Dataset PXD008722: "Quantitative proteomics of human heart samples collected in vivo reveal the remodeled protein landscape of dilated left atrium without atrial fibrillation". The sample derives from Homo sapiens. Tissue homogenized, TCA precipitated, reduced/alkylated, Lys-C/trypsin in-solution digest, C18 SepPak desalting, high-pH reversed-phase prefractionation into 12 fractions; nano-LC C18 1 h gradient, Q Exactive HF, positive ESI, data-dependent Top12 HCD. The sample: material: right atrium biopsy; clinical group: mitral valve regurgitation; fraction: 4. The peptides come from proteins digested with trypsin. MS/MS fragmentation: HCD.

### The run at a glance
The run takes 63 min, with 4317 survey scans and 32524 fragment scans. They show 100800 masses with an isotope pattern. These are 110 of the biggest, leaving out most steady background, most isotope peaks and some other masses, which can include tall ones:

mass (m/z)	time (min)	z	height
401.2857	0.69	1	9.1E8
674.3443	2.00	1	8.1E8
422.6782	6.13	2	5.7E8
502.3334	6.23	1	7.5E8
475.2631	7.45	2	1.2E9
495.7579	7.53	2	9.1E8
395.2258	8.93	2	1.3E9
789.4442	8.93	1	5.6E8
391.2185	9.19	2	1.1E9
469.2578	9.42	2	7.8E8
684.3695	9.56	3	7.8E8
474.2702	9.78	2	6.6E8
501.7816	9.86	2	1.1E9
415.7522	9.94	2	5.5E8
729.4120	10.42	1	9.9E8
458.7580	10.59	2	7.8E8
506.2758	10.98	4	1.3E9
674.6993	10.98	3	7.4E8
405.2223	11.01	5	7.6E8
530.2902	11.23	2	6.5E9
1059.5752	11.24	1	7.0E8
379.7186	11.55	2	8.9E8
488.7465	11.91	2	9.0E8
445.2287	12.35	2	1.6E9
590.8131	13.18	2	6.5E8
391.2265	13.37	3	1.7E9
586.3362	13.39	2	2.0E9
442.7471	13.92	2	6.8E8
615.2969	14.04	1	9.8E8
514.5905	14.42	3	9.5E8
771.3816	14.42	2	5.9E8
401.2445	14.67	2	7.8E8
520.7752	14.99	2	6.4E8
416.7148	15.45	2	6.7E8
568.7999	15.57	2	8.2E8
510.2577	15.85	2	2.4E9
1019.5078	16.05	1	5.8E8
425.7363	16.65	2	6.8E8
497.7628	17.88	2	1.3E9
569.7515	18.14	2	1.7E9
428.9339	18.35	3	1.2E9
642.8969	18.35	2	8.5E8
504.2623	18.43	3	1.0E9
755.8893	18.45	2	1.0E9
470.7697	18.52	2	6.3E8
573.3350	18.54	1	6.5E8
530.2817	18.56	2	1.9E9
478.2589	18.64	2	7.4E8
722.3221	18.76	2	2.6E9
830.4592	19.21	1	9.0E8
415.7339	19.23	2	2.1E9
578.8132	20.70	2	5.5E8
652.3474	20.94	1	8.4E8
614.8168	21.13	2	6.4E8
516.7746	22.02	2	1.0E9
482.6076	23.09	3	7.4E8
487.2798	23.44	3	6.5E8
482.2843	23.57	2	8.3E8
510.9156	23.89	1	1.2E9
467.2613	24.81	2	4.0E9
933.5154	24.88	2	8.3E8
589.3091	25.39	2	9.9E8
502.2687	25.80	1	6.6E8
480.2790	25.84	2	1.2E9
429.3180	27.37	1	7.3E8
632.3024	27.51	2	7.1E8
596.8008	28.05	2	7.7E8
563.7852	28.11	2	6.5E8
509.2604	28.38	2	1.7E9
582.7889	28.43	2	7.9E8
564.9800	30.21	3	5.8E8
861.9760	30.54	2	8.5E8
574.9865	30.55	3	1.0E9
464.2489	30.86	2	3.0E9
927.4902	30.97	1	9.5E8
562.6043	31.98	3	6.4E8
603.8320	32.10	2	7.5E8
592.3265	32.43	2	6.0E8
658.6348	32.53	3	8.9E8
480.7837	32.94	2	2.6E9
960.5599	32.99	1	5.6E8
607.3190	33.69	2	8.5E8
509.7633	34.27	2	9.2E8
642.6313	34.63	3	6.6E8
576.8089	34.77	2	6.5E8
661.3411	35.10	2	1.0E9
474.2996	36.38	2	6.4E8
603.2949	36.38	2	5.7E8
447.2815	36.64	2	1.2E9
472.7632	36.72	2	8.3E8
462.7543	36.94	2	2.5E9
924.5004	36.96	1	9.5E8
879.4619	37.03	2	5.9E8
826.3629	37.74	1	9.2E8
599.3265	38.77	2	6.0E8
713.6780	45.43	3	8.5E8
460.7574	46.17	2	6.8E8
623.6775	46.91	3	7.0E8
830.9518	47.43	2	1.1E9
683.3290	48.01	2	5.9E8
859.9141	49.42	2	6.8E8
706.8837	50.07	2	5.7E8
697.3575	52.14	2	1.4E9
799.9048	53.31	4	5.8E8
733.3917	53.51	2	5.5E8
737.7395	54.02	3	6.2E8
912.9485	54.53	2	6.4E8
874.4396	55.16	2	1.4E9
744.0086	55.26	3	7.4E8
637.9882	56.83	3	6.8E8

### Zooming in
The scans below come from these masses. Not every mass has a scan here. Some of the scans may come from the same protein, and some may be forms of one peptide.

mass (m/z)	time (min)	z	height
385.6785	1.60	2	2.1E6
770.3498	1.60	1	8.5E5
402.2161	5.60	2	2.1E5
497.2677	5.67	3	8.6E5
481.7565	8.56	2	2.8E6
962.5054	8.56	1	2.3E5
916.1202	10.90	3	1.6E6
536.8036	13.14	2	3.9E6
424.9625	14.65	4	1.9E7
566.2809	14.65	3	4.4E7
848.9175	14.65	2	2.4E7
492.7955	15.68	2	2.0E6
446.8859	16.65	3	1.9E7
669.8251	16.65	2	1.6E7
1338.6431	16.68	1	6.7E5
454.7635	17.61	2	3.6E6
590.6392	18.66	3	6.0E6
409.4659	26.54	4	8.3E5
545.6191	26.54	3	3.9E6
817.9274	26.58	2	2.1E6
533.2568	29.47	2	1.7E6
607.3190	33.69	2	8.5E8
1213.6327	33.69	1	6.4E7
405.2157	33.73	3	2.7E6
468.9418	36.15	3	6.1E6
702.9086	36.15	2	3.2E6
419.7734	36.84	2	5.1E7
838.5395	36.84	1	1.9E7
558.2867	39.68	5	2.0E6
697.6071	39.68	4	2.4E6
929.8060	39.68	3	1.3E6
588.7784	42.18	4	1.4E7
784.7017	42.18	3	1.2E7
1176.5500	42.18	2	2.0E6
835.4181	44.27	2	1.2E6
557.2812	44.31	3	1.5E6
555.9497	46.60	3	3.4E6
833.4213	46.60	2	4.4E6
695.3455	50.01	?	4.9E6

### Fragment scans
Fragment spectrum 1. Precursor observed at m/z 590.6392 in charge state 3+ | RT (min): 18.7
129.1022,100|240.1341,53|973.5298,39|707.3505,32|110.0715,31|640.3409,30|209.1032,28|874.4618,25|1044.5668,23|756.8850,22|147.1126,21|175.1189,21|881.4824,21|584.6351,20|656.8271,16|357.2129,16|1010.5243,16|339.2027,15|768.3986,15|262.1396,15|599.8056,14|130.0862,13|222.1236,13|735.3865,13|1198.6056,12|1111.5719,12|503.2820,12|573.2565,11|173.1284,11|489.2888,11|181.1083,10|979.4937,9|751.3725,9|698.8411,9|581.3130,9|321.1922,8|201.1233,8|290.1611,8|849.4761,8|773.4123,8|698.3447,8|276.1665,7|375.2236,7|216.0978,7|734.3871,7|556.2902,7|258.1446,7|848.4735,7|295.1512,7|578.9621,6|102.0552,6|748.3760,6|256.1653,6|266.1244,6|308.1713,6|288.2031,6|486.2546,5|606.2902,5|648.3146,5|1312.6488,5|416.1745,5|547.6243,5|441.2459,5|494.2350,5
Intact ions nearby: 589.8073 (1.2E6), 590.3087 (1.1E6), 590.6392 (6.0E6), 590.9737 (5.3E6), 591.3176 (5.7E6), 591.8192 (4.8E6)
Interpretation: EKVTNSTELQHQLDK (confidence 0.99)
Identified fragments: 129.1022: y1-H2O+, 240.1341: b2-H2O+, 707.3505: y12++, 110.0715: imm H, 640.3409: y5+, 756.8850: y13++, 147.1126: y1+, 881.4824: y7+, 584.6351: parent-H2O+++, 656.8271: y11++, 357.2129: b3+, 1010.5243: y8+, 339.2027: b3-H2O+, 768.3986: y6+, 262.1396: y2+, 599.8056: y10++, 130.0862: y1-NH3+, 1198.6056: y10+, 1111.5719: y9+, 503.2820: y4+, 173.1284: int VT-CO, 751.3725: y6-NH3+, 698.8411: y12-NH3++, 201.1233: int VT, 698.3447: b12++, 375.2236: y3+, 216.0978: int TN, 556.2902: y9++, 258.1446: b2+, 102.0552: a1+, 748.3760: y13-NH3++, 266.1244: int QH, 486.2546: y4-NH3+, 648.3146: y11-NH3++, 1312.6488: y11+, 547.6243: y14+++, 441.2459: y7++, 494.2350: int HQLD

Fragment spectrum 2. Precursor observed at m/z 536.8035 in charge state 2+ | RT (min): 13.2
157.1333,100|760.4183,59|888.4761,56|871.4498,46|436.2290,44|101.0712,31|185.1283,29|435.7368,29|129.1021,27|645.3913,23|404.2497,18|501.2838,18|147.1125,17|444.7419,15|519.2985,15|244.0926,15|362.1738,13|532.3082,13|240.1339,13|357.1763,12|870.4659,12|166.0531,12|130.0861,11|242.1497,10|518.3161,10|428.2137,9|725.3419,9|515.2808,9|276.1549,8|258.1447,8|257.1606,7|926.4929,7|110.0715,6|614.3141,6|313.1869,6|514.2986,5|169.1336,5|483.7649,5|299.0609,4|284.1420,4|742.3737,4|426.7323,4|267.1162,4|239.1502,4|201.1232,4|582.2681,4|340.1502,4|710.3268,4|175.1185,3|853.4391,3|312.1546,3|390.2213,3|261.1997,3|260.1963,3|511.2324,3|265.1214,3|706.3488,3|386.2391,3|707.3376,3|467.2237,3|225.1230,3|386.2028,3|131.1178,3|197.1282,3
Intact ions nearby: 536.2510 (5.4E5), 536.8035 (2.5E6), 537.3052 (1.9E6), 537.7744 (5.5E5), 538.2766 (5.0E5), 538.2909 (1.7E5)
Interpretation: ALQDIQKEK (confidence 0.99)
Identified fragments: 157.1333: a2+, 760.4183: y6+, 888.4761: y7+, 871.4498: y7-NH3+, 436.2290: y7-NH3++, 101.0712: imm Q, 185.1283: b2+, 435.7368: y7-H2O++, 129.1021: y1-H2O+, 645.3913: y5+, 404.2497: y3+, 501.2838: y8++, 147.1125: y1+, 444.7419: y7++, 244.0926: int QD, 532.3082: y4+, 357.1763: int LQD, 870.4659: y7-H2O+, 130.0861: y1-NH3+, 242.1497: int LQ, 428.2137: b4+, 515.2808: y4-NH3+, 276.1549: y2+, 258.1447: y2-H2O+, 257.1606: int QK, 926.4929: b8+, 313.1869: b3+, 514.2986: y4-H2O+, 390.2213: b7-H2O++, 386.2391: y3-H2O+, 386.2028: int QKE

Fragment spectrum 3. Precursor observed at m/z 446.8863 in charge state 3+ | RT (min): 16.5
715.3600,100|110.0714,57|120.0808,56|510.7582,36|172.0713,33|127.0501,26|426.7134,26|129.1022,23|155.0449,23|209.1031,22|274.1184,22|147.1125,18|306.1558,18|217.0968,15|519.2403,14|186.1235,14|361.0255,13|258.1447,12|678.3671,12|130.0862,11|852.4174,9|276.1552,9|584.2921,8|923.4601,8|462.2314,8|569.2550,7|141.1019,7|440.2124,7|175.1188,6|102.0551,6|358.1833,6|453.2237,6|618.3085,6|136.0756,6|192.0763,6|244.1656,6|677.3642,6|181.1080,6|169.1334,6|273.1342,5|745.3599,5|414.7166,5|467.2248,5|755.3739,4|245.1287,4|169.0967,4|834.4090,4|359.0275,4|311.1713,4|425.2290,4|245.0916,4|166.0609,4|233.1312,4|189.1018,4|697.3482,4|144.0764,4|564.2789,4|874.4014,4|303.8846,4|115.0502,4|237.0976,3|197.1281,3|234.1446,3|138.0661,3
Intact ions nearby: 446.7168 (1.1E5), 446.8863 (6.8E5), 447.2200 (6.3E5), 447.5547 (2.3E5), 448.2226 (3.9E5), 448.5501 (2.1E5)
Interpretation: GNFPAHPVNEEK (confidence 0.99)
Identified fragments: 715.3600: y6+, 110.0714: imm H, 120.0808: imm F, 510.7582: y9++, 172.0713: b2+, 426.7134: y7++, 129.1022: y1-H2O+, 155.0449: b2-NH3+, 209.1031: int AH, 147.1125: y1+, 306.1558: int PAH, 519.2403: y4+, 258.1447: y2-H2O+, 130.0862: y1-NH3+, 852.4174: y7+, 276.1552: y2+, 584.2921: y10++, 923.4601: y8+, 462.2314: y8++, 569.2550: int PVNEE, 141.1019: int PA-CO, 440.2124: int PVNE, 102.0551: imm E, 358.1833: y6++, 453.2237: y8-H2O++, 618.3085: y5+, 181.1080: int AH-CO, 169.1334: int PV-CO, 245.1287: int FP, 169.0967: int PA, 834.4090: y7-H2O+, 311.1713: int PVN, 697.3482: y6-H2O+, 144.0764: a2+, 197.1281: int PV

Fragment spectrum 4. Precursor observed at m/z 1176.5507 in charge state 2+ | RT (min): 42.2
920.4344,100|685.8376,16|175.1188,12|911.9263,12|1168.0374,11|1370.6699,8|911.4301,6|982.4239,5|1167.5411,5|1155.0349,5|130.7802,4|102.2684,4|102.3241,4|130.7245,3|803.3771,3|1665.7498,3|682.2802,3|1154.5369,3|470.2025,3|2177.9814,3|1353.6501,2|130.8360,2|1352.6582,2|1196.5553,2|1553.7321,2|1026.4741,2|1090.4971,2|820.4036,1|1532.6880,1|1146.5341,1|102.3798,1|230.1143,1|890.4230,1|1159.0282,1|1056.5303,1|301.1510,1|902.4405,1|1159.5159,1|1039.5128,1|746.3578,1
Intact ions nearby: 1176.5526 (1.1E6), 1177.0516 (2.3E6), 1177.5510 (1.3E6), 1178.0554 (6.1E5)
Interpretation: TAGAPDPAWDWQHVGPGYRDR (confidence 0.90)
Identified fragments: 920.4344: y15++, 685.8376: y11++, 175.1188: y1+, 911.9263: y15-NH3++, 1168.0374: parent-NH3++, 1370.6699: y11+, 911.4301: y15-H2O++, 982.4239: b10+, 1167.5411: parent-H2O++, 803.3771: y7-NH3+, 682.2802: int PDPAWD, 470.2025: int DPAW, 2177.9814: b20+, 1353.6501: y11-NH3+, 1352.6582: y11-H2O+, 1026.4741: y17++, 1090.4971: y19++, 820.4036: y7+, 1532.6880: b14+, 230.1143: b3+, 1056.5303: y9+, 301.1510: b4+, 902.4405: y8-NH3+, 1039.5128: y9-NH3+, 746.3578: y6-NH3+

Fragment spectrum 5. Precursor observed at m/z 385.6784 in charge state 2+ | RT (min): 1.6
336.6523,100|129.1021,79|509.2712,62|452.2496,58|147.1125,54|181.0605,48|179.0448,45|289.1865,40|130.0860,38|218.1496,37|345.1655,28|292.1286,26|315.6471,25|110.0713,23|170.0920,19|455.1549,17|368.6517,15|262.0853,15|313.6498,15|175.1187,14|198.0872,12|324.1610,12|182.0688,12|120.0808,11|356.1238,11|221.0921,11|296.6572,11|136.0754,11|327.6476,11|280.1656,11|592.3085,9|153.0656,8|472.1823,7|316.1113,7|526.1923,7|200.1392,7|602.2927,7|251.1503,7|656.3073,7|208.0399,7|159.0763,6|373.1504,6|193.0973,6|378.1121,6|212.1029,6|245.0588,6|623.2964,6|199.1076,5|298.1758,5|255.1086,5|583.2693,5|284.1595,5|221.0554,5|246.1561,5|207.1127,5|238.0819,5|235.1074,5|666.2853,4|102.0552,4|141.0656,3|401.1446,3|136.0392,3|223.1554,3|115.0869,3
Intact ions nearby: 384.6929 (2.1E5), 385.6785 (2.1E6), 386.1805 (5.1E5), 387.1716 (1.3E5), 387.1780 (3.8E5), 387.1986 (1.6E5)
Interpretation: NM(+15.99)GYAAK (confidence 0.99)
Identified fragments: 129.1021: y1-H2O+, 509.2712: y5+, 452.2496: y4+, 147.1125: y1+, 289.1865: y3+, 130.0860: y1-NH3+, 218.1496: y2+, 292.1286: int GYA, 262.0853: b2+, 198.0872: b2-CH4SO+, 136.0754: imm Y, 592.3085: y6-CH4SO+, 200.1392: y2-H2O+, 656.3073: y6+, 245.0588: b2-NH3+, 255.1086: b3-CH4SO+

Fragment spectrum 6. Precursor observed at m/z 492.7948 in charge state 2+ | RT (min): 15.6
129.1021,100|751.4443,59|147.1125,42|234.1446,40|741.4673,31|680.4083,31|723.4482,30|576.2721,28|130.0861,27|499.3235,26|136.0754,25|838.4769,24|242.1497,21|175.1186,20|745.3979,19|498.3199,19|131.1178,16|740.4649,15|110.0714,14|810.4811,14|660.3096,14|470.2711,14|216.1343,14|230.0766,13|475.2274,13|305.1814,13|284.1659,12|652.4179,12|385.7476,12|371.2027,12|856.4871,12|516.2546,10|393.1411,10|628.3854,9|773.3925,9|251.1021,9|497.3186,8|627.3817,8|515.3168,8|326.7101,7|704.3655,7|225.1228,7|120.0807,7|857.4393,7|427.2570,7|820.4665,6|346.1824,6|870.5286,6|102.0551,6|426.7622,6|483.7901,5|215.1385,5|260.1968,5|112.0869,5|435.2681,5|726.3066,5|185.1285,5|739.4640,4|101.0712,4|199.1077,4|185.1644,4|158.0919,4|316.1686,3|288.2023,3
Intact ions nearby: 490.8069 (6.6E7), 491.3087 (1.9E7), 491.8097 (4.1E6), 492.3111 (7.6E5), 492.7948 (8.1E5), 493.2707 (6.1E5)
Interpretation: VDRVPLASK (confidence 0.99)
Identified fragments: 129.1021: y1-H2O+, 751.4443: b7+, 147.1125: y1+, 234.1446: y2+, 680.4083: b6+, 723.4482: a7+, 130.0861: y1-NH3+, 838.4769: b8+, 810.4811: a8+, 470.2711: b4+, 216.1343: y2-H2O+, 305.1814: y3+, 284.1659: b5++, 385.7476: y7++, 371.2027: b3+, 515.3168: y5+, 820.4665: b8-H2O+, 483.7901: parent-H2O++, 112.0869: imm R-NH3

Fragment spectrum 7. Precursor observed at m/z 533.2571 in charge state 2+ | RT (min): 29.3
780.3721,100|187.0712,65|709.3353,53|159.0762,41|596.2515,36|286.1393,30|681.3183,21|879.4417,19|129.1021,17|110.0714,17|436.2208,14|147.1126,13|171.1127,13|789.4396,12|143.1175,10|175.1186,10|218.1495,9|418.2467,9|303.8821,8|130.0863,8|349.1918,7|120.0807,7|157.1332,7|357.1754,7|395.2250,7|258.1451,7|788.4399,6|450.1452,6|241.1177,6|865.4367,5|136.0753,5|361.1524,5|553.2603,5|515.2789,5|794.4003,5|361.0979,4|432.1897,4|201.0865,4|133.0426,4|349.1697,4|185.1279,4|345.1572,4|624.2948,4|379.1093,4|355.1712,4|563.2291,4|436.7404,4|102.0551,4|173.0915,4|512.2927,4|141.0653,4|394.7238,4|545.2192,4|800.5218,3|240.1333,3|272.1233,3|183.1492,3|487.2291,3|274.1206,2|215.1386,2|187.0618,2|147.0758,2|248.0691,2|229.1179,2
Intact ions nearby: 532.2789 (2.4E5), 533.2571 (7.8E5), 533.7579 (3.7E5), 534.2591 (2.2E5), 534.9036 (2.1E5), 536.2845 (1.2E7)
Interpretation: DAVALC(+57.02)SMAK (confidence 0.99)
Identified fragments: 780.3721: y7+, 187.0712: b2+, 709.3353: y6+, 159.0762: a2+, 596.2515: y5+, 286.1393: b3+, 879.4417: y8+, 129.1021: y1-H2O+, 436.2208: y4+, 147.1126: y1+, 171.1127: int AV, 143.1175: int AV-CO, 218.1495: y2+, 130.0863: y1-NH3+, 349.1918: y3+, 157.1332: int AL-CO, 357.1754: b4+, 258.1451: a3+, 450.1452: int C(+57.02)SMA, 361.1524: int LC(+57.02)S, 361.0979: int C(+57.02)SM-H2O, 432.1897: int ALC(+57.02)S, 133.0426: imm C(cam), 185.1279: int AL, 345.1572: int ALC(+57.02), 379.1093: int C(+57.02)SM, 355.1712: y6++, 274.1206: int LC(+57.02), 248.0691: int C(+57.02)S

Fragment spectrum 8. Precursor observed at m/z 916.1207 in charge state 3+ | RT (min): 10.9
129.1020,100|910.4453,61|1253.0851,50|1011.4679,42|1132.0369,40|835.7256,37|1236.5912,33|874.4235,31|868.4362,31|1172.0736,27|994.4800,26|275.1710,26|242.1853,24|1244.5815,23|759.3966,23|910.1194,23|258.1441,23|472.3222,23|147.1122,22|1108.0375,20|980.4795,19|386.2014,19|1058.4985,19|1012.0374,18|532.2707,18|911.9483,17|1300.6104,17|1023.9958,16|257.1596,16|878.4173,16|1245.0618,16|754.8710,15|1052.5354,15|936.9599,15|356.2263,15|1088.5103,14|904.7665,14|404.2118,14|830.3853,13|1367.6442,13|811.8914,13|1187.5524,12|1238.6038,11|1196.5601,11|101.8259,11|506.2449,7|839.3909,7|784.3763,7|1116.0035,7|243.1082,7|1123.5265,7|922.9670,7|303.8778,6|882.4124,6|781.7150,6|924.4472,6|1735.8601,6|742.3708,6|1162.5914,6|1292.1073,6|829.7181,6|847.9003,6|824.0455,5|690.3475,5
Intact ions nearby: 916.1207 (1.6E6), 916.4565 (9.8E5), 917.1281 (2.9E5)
Interpretation: LKNQSESHKQAQENLHDQVQEQK (confidence 0.99)
Identified fragments: 129.1020: y1-H2O+, 910.4453: parent-NH3+++, 1253.0851: y21++, 1011.4679: y8+, 1132.0369: y19++, 835.7256: y21+++, 1236.5912: b21++, 874.4235: y7+, 868.4362: b15++, 1172.0736: b20++, 994.4800: b17++, 275.1710: y2+, 242.1853: b2+, 1244.5815: y21-NH3++, 759.3966: y6+, 910.1194: parent-H2O+++, 258.1441: y2-NH3+, 147.1122: y1+, 1108.0375: b19++, 980.4795: y16++, 386.2014: y3-H2O+, 1058.4985: b18++, 532.2707: y4+, 911.9483: y15++, 1300.6104: b22++, 1023.9958: y17++, 257.1596: y2-H2O+, 878.4173: y22+++, 754.8710: b13++, 1052.5354: b9+, 936.9599: b16++, 356.2263: b3+, 1088.5103: y18++, 404.2118: y3+, 1367.6442: y11+, 811.8914: b14++, 1187.5524: y20-NH3++, 1238.6038: y10+, 506.2449: y8++, 839.3909: y14-NH3++, 243.1082: int NQ, 1123.5265: y19-NH3++, 924.4472: b8+, 1735.8601: b15+, 742.3708: y6-NH3+, 1162.5914: b10-H2O+, 1292.1073: b22-NH3++, 847.9003: y14++, 690.3475: b12++

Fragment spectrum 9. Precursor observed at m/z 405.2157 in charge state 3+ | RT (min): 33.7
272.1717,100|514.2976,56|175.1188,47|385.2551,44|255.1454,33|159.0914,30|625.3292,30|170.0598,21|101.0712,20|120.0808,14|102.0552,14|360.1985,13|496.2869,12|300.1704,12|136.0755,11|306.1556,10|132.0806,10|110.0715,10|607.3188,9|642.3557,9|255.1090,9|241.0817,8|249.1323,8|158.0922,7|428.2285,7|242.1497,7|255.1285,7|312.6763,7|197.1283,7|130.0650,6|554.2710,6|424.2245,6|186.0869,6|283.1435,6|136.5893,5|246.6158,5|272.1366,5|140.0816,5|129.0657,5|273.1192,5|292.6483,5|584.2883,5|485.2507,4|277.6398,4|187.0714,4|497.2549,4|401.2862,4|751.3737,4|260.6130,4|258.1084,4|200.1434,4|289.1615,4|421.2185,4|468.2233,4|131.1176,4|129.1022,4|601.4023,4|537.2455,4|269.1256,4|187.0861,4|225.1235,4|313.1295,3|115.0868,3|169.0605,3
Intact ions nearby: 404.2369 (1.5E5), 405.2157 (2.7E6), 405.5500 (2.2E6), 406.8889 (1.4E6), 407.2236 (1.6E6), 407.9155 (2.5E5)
Interpretation: WLQGSQELPR (confidence 0.99)
Identified fragments: 272.1717: y2+, 514.2976: y4+, 175.1188: y1+, 385.2551: y3+, 255.1454: y2-NH3+, 159.0914: imm W, 625.3292: y5-NH3+, 101.0712: imm Q, 102.0552: imm E, 496.2869: y4-H2O+, 300.1704: b2+, 607.3188: parent++, 642.3557: y5+, 255.1090: int QGS-H2O, 158.0922: y1-NH3+, 428.2285: b3+, 242.1497: int LQ, 312.6763: y5-H2O++, 554.2710: b5-H2O+, 186.0869: int QG, 136.5893: y2++, 273.1192: int QGS, 485.2507: b4+, 258.1084: int QE, 468.2233: b4-NH3+

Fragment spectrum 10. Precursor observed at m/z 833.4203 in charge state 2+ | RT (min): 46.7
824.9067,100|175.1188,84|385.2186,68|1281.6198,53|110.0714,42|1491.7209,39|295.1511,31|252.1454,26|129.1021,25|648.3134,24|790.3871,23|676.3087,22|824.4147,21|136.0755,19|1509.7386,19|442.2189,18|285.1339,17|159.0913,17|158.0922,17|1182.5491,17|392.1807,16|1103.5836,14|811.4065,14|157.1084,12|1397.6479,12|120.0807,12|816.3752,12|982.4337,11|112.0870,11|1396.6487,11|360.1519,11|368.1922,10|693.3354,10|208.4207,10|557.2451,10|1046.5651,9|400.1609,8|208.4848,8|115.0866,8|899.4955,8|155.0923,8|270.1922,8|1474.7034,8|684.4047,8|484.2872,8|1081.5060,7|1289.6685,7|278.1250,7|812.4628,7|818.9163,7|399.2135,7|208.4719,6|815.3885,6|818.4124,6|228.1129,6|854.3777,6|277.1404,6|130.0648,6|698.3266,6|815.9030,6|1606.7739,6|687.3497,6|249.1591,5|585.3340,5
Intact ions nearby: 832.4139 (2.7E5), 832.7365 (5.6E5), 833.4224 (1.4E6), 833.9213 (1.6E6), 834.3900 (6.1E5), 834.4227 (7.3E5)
Interpretation: RLDVTVQSFGWSDR (confidence 0.99)
Identified fragments: 824.9067: parent-NH3++, 175.1188: y1+, 385.2186: b3+, 1281.6198: y11+, 1491.7209: b13+, 824.4147: parent-H2O++, 1509.7386: y13+, 159.0913: imm W, 158.0922: y1-NH3+, 1182.5491: y10+, 1103.5836: b10+, 157.1084: y1-H2O+, 1397.6479: y12+ isotope, 120.0807: imm F, 982.4337: y8+, 112.0870: imm R-NH3, 1396.6487: y12+, 360.1519: y3-NH3+, 368.1922: b3-NH3+, 1046.5651: b9+, 899.4955: b8+, 270.1922: b2+, 1474.7034: b13-NH3+, 684.4047: b6+, 484.2872: b4+, 1081.5060: y9+, 1289.6685: b11+, 812.4628: b7+, 854.3777: y7+, 585.3340: b5+

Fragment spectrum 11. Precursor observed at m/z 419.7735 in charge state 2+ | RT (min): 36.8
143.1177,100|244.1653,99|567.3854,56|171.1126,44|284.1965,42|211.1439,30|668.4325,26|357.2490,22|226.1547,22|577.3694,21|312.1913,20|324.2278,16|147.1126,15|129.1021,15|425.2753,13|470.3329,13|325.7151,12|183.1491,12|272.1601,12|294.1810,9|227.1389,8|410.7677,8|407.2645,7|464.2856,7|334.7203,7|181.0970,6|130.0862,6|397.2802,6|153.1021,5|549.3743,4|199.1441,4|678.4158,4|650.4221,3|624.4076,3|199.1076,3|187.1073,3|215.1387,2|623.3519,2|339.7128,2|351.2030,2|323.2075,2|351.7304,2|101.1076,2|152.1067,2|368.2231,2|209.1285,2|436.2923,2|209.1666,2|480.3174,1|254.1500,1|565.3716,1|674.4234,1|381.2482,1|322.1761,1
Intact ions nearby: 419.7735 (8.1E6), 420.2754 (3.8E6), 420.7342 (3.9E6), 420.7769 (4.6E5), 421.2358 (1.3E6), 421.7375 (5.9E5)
Interpretation: GLTPLLPK (confidence 0.99)
Identified fragments: 143.1177: a2+, 244.1653: y2+, 567.3854: y5+, 171.1126: b2+, 284.1965: y5++, 211.1439: int PL, 668.4325: y6+, 357.2490: y3+, 226.1547: y2-H2O+, 577.3694: b6-H2O+, 312.1913: int LTP, 324.2278: int PLL, 147.1126: y1+, 129.1021: y1-H2O+, 425.2753: int LTPL, 470.3329: y4+, 325.7151: y6-H2O++, 183.1491: int PL-CO, 272.1601: b3+, 294.1810: int LTP-H2O, 227.1389: y2-NH3+, 410.7677: parent-H2O++, 464.2856: b5-H2O+, 334.7203: y6++, 181.0970: int TP-H2O, 130.0862: y1-NH3+, 153.1021: b2-H2O+, 650.4221: y6-H2O+, 199.1076: int TP, 215.1387: int LT, 351.2030: b4-H2O+, 101.1076: imm K, 254.1500: b3-H2O+, 674.4234: b7-H2O+

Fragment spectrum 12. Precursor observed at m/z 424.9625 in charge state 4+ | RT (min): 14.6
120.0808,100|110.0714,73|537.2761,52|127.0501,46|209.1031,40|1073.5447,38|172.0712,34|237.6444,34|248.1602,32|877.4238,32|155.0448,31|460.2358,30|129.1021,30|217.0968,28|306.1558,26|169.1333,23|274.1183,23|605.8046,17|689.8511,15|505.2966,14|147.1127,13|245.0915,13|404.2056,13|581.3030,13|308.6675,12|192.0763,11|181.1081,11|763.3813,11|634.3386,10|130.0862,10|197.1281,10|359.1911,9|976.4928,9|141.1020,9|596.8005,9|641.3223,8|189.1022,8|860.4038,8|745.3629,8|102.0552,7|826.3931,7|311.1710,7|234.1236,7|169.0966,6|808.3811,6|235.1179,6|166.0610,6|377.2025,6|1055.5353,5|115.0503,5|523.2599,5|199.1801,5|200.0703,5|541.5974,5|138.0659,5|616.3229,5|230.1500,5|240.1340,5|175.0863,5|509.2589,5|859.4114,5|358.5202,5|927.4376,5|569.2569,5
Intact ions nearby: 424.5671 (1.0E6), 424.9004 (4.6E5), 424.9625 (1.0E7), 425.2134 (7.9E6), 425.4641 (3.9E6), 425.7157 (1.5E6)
Relative to scan 3, this peptide measures about 358.18 Da heavier. Shared peaks include that scan's b2+ and y1+. Moved by the same mass, divided by the ion's charge: scan 3's y2+ to 634.3386 (y5+ here), y4+ to 877.4238 (y7+ here), y5+ to 976.4928 (y8+ here), y6+ to 1073.5447 (y9+ here), y6++ to 537.2761 (y9++ here).
Interpretation: GNFPAHPVNEEKETK (confidence 0.99)
Identified fragments: 120.0808: imm F, 110.0714: imm H, 537.2761: y9++, 209.1031: int AH, 1073.5447: y9+, 172.0712: b2+, 248.1602: y2+, 877.4238: y7+, 155.0448: b2-NH3+, 460.2358: y12+++, 129.1021: y1-H2O+, 306.1558: int PAH, 169.1333: int PV-CO, 605.8046: y10++, 689.8511: y12++, 505.2966: y4+, 147.1127: y1+, 404.2056: y10+++, 308.6675: y5-H2O++, 181.1081: int AH-CO, 763.3813: y6+, 634.3386: y5+, 130.0862: y1-NH3+, 197.1281: int PV, 359.1911: y3-H2O+, 976.4928: y8+, 141.1020: int PA-CO, 596.8005: y10-H2O++, 641.3223: y11++, 189.1022: y3++, 860.4038: y7-NH3+, 102.0552: imm E, 311.1710: int PVN, 169.0966: int PA, 235.1179: int HP, 377.2025: y3+, 1055.5353: y9-H2O+, 616.3229: y5-H2O+, 230.1500: y2-H2O+, 509.2589: y13+++, 859.4114: y7-H2O+, 358.5202: y9+++, 569.2569: int PVNEE

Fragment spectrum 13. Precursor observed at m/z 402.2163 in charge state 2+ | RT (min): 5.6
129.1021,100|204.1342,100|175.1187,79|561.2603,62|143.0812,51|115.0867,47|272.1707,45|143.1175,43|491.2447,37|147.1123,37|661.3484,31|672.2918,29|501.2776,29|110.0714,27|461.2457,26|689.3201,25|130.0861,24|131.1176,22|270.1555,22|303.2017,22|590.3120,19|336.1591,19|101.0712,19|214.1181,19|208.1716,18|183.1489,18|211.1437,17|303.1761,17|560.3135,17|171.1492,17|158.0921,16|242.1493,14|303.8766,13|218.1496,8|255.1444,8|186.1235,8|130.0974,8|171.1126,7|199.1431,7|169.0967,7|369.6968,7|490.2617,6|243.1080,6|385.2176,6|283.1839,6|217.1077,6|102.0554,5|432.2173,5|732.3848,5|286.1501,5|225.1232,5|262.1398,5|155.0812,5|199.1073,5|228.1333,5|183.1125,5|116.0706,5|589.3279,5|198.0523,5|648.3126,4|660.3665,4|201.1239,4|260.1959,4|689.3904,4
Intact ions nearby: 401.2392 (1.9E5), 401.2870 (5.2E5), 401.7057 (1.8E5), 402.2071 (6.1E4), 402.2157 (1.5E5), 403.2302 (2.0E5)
Interpretation: AAAVSAEGK (confidence 0.99)
Identified fragments: 129.1021: y1-H2O+, 204.1342: y2+, 143.0812: b2+, 115.0867: a2+, 491.2447: y5+, 147.1123: y1+, 661.3484: y7+, 130.0861: y1-NH3+, 590.3120: y6+, 214.1181: b3+, 242.1493: int AAV, 186.1235: a3+, 102.0554: imm E, 732.3848: y8+

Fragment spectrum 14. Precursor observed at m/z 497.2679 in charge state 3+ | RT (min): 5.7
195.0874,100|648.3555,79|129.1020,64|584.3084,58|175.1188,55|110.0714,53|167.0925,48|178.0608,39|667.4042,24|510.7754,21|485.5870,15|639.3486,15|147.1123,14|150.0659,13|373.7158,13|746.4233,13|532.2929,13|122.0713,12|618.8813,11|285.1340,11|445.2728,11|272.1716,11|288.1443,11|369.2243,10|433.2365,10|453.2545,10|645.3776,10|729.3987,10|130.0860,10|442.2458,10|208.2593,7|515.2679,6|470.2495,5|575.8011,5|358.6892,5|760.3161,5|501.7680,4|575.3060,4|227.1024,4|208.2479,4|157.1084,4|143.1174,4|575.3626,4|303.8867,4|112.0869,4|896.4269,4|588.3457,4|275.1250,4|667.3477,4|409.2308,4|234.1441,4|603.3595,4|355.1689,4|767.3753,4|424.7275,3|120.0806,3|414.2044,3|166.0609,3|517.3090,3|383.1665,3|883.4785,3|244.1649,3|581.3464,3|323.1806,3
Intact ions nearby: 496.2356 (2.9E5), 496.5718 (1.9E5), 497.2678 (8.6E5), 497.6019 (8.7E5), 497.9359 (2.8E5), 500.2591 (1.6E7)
Interpretation: GHKFHHTIGGSRR (confidence 0.99)
Identified fragments: 195.0874: b2+, 648.3555: y11++, 584.3084: y10++, 175.1188: y1+, 110.0714: imm H, 167.0925: a2+, 510.7754: y9++, 639.3486: y11-H2O++, 373.7158: y7++, 746.4233: y7+, 532.2929: y5+, 285.1340: int FH, 433.2365: y8-H2O++, 645.3776: y6+, 729.3987: y7-NH3+, 442.2458: y8++, 515.2679: y5-NH3+, 470.2495: b4+, 501.7680: y9-H2O++, 575.3060: y10-H2O++, 157.1084: y1-H2O+, 112.0869: imm R-NH3, 275.1250: int HH, 120.0806: imm F, 414.2044: b7-H2O++, 883.4785: y8+, 323.1806: b3+

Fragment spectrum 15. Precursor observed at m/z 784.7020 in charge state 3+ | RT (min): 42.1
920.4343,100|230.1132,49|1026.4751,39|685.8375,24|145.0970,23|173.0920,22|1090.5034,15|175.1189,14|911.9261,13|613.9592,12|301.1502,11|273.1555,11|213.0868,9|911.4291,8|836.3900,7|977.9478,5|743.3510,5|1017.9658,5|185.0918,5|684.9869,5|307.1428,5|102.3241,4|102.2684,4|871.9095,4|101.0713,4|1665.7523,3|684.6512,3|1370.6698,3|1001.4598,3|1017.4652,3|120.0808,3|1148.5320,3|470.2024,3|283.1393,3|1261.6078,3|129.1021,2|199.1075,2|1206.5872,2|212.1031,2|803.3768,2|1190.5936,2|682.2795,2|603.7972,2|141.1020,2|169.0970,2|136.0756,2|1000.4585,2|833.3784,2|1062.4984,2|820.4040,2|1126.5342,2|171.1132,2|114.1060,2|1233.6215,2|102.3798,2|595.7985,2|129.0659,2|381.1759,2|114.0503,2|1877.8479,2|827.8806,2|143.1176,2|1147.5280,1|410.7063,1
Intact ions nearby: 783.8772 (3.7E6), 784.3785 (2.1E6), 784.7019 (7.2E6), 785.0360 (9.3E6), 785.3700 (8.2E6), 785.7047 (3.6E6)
Same neutral mass as scan 4, in a different charge state and at about the same time. Shared peaks include scan 4's b4+, y1+, y7+, y11+, y11++, y15++, y17++ and y19++.
Interpretation: TAGAPDPAWDWQHVGPGYRDR (confidence 0.99)
Identified fragments: 920.4343: y15++, 230.1132: b3+, 1026.4751: y17++, 685.8375: y11++, 145.0970: a2+, 173.0920: b2+, 1090.5034: y19++, 175.1189: y1+, 911.9261: y15-NH3++, 301.1502: b4+, 273.1555: a4+, 213.0868: int PD, 911.4291: y15-H2O++, 836.3900: y13++, 977.9478: y16++, 743.3510: y12++, 1017.9658: y17-NH3++, 185.0918: int PD-CO, 871.9095: y14++, 101.0713: imm Q, 1370.6698: y11+, 1017.4652: y17-H2O++, 470.2024: int DPAW, 283.1393: b4-H2O+, 212.1031: b3-H2O+, 803.3768: y7-NH3+, 682.2795: int PDPAWD, 141.1020: int AP-CO, 169.0970: int AP, 136.0756: imm Y, 820.4040: y7+, 129.0659: int AG, 381.1759: int APDP, 827.8806: y13-NH3++, 410.7063: y7++

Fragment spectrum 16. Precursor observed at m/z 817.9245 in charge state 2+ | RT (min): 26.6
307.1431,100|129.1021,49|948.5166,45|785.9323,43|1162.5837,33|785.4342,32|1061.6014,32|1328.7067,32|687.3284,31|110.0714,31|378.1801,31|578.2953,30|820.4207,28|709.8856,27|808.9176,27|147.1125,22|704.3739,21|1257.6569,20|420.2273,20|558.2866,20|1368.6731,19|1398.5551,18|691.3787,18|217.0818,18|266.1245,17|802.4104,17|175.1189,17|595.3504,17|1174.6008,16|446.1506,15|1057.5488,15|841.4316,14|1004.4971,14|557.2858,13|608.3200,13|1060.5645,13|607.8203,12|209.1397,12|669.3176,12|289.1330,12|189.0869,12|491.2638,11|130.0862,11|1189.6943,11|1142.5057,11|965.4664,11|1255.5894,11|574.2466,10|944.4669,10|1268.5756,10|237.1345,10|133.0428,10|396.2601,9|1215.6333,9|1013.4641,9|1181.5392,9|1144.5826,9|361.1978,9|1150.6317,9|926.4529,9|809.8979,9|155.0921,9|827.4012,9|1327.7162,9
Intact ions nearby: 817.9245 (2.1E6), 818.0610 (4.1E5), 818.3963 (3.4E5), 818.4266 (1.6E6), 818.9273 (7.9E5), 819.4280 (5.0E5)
Interpretation: SENDKLKEISLAC(+57.02)K (confidence 0.99)
Identified fragments: 307.1431: y2+, 129.1021: y1-H2O+, 948.5166: y8+, 1061.6014: y9+, 1328.7067: b12+, 687.3284: b6+, 378.1801: y3+, 578.2953: y5+, 820.4207: y7+, 709.8856: y12++, 808.9176: parent-H2O++, 147.1125: y1+, 1257.6569: b11+, 691.3787: y6+, 217.0818: b2+, 802.4104: y7-H2O+, 595.3504: y10++, 446.1506: b4+, 1057.5488: b9+, 669.3176: b6-H2O+, 289.1330: y2-H2O+, 189.0869: a2+, 491.2638: y4+, 130.0862: y1-NH3+, 1189.6943: y10+, 574.2466: b5+, 944.4669: b8+, 133.0428: imm C(cam), 1144.5826: b10+, 926.4529: b8-H2O+

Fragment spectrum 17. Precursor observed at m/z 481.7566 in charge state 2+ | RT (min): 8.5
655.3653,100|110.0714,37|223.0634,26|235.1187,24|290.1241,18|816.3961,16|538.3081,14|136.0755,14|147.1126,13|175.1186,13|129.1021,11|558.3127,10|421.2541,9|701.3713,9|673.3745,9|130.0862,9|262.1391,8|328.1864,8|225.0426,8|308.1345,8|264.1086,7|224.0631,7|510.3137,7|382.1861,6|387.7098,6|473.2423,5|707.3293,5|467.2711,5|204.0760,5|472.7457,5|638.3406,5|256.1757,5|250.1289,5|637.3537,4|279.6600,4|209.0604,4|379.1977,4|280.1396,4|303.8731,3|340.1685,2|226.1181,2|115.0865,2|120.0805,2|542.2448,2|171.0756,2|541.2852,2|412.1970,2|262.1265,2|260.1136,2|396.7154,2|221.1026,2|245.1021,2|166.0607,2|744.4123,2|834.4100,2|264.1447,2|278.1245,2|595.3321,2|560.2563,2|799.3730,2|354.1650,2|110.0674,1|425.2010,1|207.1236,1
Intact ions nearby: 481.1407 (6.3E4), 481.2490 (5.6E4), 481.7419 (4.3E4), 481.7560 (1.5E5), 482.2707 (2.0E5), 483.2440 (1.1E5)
Interpretation: RVPNAYDK (confidence 0.99)
Identified fragments: 816.3961: b7+, 538.3081: b5+, 136.0755: imm Y, 147.1126: y1+, 129.1021: y1-H2O+, 701.3713: b6+, 673.3745: a6+, 130.0862: y1-NH3+, 262.1391: y2+, 510.3137: a5+, 473.2423: parent-NH3++, 707.3293: y6+, 467.2711: b4+, 472.7457: parent-H2O++, 256.1757: b2+, 799.3730: b7-NH3+, 425.2010: y3+

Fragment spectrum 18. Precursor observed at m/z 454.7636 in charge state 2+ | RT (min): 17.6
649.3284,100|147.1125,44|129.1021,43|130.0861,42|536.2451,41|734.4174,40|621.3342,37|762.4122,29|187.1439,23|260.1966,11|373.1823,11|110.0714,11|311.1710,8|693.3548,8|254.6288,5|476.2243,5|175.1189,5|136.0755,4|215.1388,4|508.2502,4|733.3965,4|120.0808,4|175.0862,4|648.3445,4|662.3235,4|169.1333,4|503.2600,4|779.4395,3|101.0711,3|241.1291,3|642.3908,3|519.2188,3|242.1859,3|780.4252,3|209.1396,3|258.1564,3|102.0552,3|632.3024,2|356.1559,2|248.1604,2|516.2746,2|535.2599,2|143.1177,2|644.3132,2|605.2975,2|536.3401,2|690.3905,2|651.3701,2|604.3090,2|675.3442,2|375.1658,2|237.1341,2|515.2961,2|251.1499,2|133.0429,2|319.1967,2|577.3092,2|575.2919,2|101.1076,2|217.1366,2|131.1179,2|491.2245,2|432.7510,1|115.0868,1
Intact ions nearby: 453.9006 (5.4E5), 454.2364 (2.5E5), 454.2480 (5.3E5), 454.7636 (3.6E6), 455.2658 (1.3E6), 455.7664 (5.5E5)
Interpretation: TRDYLIK (confidence 0.99)
Identified fragments: 649.3284: b5+, 147.1125: y1+, 129.1021: y1-H2O+, 130.0861: y1-NH3+, 536.2451: b4+, 734.4174: a6+, 621.3342: a5+, 762.4122: b6+, 260.1966: y2+, 373.1823: b3+, 136.0755: imm Y, 508.2502: a4+, 241.1291: b2-NH3+, 519.2188: b4-NH3+, 242.1859: y2-H2O+, 258.1564: b2+, 632.3024: b5-NH3+, 356.1559: b3-NH3+, 536.3401: y4+, 651.3701: y5+, 101.1076: imm K

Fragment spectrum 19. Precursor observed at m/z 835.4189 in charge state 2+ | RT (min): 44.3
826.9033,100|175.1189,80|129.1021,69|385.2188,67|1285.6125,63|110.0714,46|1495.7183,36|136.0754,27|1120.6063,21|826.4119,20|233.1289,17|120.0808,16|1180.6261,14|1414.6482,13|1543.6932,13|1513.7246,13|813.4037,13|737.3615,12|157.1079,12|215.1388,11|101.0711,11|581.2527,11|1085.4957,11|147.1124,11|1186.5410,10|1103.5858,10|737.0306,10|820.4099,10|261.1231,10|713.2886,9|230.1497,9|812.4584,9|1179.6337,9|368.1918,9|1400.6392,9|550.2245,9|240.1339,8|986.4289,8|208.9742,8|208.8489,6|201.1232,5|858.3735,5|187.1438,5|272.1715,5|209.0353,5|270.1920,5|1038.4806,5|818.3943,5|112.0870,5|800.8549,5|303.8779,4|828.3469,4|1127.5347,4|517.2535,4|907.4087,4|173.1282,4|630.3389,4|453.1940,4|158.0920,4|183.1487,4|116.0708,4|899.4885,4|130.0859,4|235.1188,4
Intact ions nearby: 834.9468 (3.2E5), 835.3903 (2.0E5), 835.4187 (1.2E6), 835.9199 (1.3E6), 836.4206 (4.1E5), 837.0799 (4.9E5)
Against scan 10, this peptide measures about 4.00 Da heavier. The peaks in common include that scan's b2+, b3+, b7+, b8+, b10+ and y1+. Shifted by that mass: that scan's b13+ to 1495.7183, y7+ to 858.3735, y8+ to 986.4289, y9+ to 1085.4957, y10+ to 1186.5410.
Interpretation: RLDVTVQSFGW(+3.99)SDR (confidence 0.85); or another sequence or form (confidence 0.15)
Identified fragments: 826.9033: parent-NH3++, 175.1189: y1+, 385.2188: b3+, 1285.6125: y11+, 1495.7183: b13+, 826.4119: parent-H2O++, 120.0808: imm F, 1513.7246: y13+, 157.1079: y1-H2O+, 101.0711: imm Q, 1085.4957: y9+, 1186.5410: y10+, 1103.5858: b10+, 812.4584: b7+, 368.1918: b3-NH3+, 1400.6392: y12+, 550.2245: y4-NH3+, 986.4289: y8+, 201.1232: int VT, 858.3735: y7+, 270.1920: b2+, 112.0870: imm R-NH3, 173.1282: int VT-CO, 158.0920: y1-NH3+, 899.4885: b8+

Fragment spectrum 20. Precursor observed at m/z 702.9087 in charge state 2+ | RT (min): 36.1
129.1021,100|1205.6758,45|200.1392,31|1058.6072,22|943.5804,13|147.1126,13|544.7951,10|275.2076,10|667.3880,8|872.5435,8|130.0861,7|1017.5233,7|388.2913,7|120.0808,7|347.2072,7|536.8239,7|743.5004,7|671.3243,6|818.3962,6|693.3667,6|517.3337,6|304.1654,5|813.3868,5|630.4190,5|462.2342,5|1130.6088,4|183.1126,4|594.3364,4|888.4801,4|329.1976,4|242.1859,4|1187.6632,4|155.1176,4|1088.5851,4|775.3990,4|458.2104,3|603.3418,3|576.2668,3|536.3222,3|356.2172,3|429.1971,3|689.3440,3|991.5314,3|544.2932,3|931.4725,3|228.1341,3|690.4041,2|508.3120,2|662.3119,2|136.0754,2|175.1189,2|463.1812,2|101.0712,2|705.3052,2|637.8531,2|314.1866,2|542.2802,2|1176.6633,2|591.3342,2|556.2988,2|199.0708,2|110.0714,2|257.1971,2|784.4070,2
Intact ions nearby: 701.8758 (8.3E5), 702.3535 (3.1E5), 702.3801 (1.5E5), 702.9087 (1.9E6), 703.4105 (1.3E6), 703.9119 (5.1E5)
Interpretation: AKFDAELLEIKK (confidence 0.99)
Identified fragments: 129.1021: y1-H2O+, 1205.6758: y10+, 200.1392: b2+, 1058.6072: y9+, 943.5804: y8+, 147.1126: y1+, 275.2076: y2+, 667.3880: y11++, 872.5435: y7+, 130.0861: y1-NH3+, 1017.5233: b9+, 388.2913: y3+, 120.0808: imm F, 347.2072: b3+, 743.5004: y6+, 517.3337: y4+, 630.4190: y5+, 462.2342: b4+, 1130.6088: b10+, 183.1126: b2-NH3+, 594.3364: y10-H2O++, 888.4801: b8+, 329.1976: b3-H2O+, 242.1859: int IK, 1187.6632: y10-H2O+, 775.3990: b7+, 603.3418: y10++, 356.2172: int ELL, 429.1971: int DAEL, 662.3119: b6+, 463.1812: int FDAE, 257.1971: y2-H2O+

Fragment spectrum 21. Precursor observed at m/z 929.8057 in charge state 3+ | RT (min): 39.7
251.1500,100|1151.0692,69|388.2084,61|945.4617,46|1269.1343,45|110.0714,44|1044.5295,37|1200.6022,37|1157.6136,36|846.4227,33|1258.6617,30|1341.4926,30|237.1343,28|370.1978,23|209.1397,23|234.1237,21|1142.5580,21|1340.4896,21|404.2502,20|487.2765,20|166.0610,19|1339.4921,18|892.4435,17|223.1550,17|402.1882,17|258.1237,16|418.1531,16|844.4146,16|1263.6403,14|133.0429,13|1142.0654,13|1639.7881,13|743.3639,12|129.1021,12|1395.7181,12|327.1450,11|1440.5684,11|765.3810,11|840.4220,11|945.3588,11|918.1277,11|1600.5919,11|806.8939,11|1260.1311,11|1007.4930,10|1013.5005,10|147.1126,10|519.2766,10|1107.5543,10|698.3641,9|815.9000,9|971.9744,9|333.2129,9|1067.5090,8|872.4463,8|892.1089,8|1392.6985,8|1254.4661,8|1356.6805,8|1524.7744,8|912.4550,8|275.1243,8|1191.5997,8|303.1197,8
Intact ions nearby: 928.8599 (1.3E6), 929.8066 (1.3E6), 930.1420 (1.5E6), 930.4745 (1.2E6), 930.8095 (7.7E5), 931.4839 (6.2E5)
Interpretation: LHHVSSLAW(+3.99)LDEHTLVTTSHDASVK (confidence 0.85); or another sequence or form (confidence 0.15)
Identified fragments: 251.1500: b2+, 1151.0692: y21++, 388.2084: b3+, 945.4617: y9+, 1269.1343: y23++, 110.0714: imm H, 1044.5295: y10+, 1200.6022: y22++, 1157.6136: y11+, 846.4227: y23+++, 1258.6617: y12+, 237.1343: int HV, 370.1978: b3-H2O+, 209.1397: int HV-CO, 1142.5580: y21-NH3++, 404.2502: y4+, 487.2765: b4+, 892.4435: y24+++ isotope, 223.1550: a2+, 844.4146: y8+, 1263.6403: b11+, 1142.0654: y21-H2O++, 1639.7881: y15+, 743.3639: y7+, 129.1021: y1-H2O+, 1395.7181: y13+, 765.3810: b13++, 806.8939: b14-H2O++, 1260.1311: y23-H2O++, 1007.4930: y18++, 147.1126: y1+, 519.2766: y5+, 1107.5543: y20++, 698.3641: y13++, 815.9000: b14++, 971.9744: y17++, 333.2129: y3+, 872.4463: b15++, 892.1089: y24+++, 1392.6985: b12+, 1524.7744: y14+, 275.1243: int HH, 1191.5997: y22-H2O++

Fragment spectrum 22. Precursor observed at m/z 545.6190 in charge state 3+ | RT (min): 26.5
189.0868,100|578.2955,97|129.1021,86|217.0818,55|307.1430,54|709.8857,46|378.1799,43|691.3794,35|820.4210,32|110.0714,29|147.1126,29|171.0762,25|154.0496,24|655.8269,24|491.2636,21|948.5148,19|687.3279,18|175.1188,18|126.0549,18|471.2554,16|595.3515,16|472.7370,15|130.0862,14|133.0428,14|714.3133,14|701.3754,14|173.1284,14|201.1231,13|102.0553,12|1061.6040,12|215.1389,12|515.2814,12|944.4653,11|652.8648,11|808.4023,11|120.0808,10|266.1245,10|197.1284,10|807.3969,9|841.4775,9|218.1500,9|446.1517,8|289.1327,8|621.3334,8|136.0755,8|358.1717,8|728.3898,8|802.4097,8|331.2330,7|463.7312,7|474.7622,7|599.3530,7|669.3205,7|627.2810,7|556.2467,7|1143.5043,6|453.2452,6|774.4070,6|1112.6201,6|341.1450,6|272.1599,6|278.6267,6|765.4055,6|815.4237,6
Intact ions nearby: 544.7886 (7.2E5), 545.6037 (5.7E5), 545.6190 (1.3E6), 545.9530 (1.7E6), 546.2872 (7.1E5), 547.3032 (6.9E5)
The same neutral mass as scan 16, in a different charge state and at about the same time. The peaks in common include that scan's y4+, y5+, y6+, y7+, y8+, y9+, y10++ and y12++.
Interpretation: SENDKLKEISLAC(+57.02)K (confidence 0.99)
Identified fragments: 189.0868: a2+, 578.2955: y5+, 129.1021: y1-H2O+, 217.0818: b2+, 307.1430: y2+, 709.8857: y12++, 378.1799: y3+, 691.3794: y6+, 820.4210: y7+, 147.1126: y1+, 491.2636: y4+, 948.5148: y8+, 687.3279: b6+, 471.2554: int NDKL, 595.3515: y10++, 472.7370: b8++, 130.0862: y1-NH3+, 133.0428: imm C(cam), 701.3754: y12-NH3++, 173.1284: int IS-CO, 201.1231: int IS, 102.0553: imm E, 1061.6040: y9+, 944.4653: b8+, 652.8648: y11++, 446.1517: b4+, 289.1327: y2-H2O+, 358.1717: int NDK, 802.4097: y7-H2O+, 463.7312: b8-H2O++, 474.7622: y8++, 669.3205: b6-H2O+, 774.4070: y13++, 272.1599: int SLA, 765.4055: y13-H2O++, 815.4237: b7+
Further peaks fit a co-eluting peptide: HQLLEADISAHEDR [z=3] - 175.1188: y1+, 266.1245: b2+, 556.2467: y4+, 621.3334: b5+, 627.2810: y5+, 714.3133: y6+, 807.3969: b7+

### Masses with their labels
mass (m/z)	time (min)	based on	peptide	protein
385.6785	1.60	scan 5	NM(+15.99)GYAAK	CHMP4B
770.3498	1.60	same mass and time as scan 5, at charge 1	NM(+15.99)GYAAK	CHMP4B
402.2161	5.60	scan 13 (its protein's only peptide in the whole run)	AAAVSAEGK	TLNRD1 (rests on one peptide)
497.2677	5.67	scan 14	GHKFHHTIGGSRR	RPL15
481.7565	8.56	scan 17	RVPNAYDK	CRK
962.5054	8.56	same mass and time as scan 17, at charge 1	RVPNAYDK	CRK
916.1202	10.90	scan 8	LKNQSESHKQAQENLHDQVQEQK	EEA1
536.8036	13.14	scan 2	ALQDIQKEK	EEA1
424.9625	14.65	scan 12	GNFPAHPVNEEKETK	MAP4
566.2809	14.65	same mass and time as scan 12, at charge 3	GNFPAHPVNEEKETK	MAP4
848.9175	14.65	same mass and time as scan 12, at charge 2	GNFPAHPVNEEKETK	MAP4
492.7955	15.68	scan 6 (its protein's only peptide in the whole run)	VDRVPLASK	TAF7 (rests on one peptide)
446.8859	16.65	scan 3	GNFPAHPVNEEK	MAP4
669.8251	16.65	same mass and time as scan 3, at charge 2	GNFPAHPVNEEK	MAP4
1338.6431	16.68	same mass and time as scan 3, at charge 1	GNFPAHPVNEEK	MAP4
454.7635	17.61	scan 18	TRDYLIK	RANBP2 (or a close relative)
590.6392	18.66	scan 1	EKVTNSTELQHQLDK	EEA1
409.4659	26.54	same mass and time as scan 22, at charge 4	SENDKLKEISLAC(+57.02)K	MAP4
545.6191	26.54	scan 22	SENDKLKEISLAC(+57.02)K	MAP4
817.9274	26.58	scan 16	SENDKLKEISLAC(+57.02)K	MAP4
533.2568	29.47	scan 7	DAVALC(+57.02)SMAK	ACAD8
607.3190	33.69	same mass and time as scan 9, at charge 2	WLQGSQELPR	Immunoglobulin alpha-2 heavy chain (P0DOX2) (or a close relative)
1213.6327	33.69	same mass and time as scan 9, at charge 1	WLQGSQELPR	Immunoglobulin alpha-2 heavy chain (P0DOX2) (or a close relative)
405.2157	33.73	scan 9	WLQGSQELPR	Immunoglobulin alpha-2 heavy chain (P0DOX2) (or a close relative)
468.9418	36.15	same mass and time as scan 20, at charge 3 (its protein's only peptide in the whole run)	AKFDAELLEIKK	RWDD1 (rests on one peptide)
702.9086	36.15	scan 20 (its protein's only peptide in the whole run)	AKFDAELLEIKK	RWDD1 (rests on one peptide)
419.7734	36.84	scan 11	GLTPLLPK	MAP4 (or a close relative)
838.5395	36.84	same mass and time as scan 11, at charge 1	GLTPLLPK	MAP4 (or a close relative)
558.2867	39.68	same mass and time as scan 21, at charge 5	LHHVSSLAW(+3.99)LDEHTLVTTSHDASVK	WDR1
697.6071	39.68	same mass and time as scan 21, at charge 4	LHHVSSLAW(+3.99)LDEHTLVTTSHDASVK	WDR1
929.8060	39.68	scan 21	LHHVSSLAW(+3.99)LDEHTLVTTSHDASVK	WDR1
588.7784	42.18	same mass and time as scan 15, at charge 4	TAGAPDPAWDWQHVGPGYRDR	NOL3
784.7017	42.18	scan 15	TAGAPDPAWDWQHVGPGYRDR	NOL3
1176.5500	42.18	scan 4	TAGAPDPAWDWQHVGPGYRDR	NOL3
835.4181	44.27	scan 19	RLDVTVQSFGW(+3.99)SDR	FAM98A (or a close relative)
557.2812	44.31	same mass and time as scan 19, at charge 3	RLDVTVQSFGW(+3.99)SDR	FAM98A (or a close relative)
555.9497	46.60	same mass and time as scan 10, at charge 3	RLDVTVQSFGWSDR	FAM98A (or a close relative)
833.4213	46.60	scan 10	RLDVTVQSFGWSDR	FAM98A (or a close relative)
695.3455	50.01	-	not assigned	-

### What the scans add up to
- Scans 1, 2 and 8: 3 peptides of Early endosome antigen 1 (EEA1, Q15075). These scans cover residues 471-485, 584-606 and 1104-1112 of its 1411 residues.
- Scans 3, 11, 12, 16 and 22: 4 peptides of Isoform 4 of Microtubule-associated protein 4 (MAP4, P27816-4). These scans cover residues 207-221, 272-285 and 379-386 of its 872 residues. 1 of the peptides could also come from a close relative.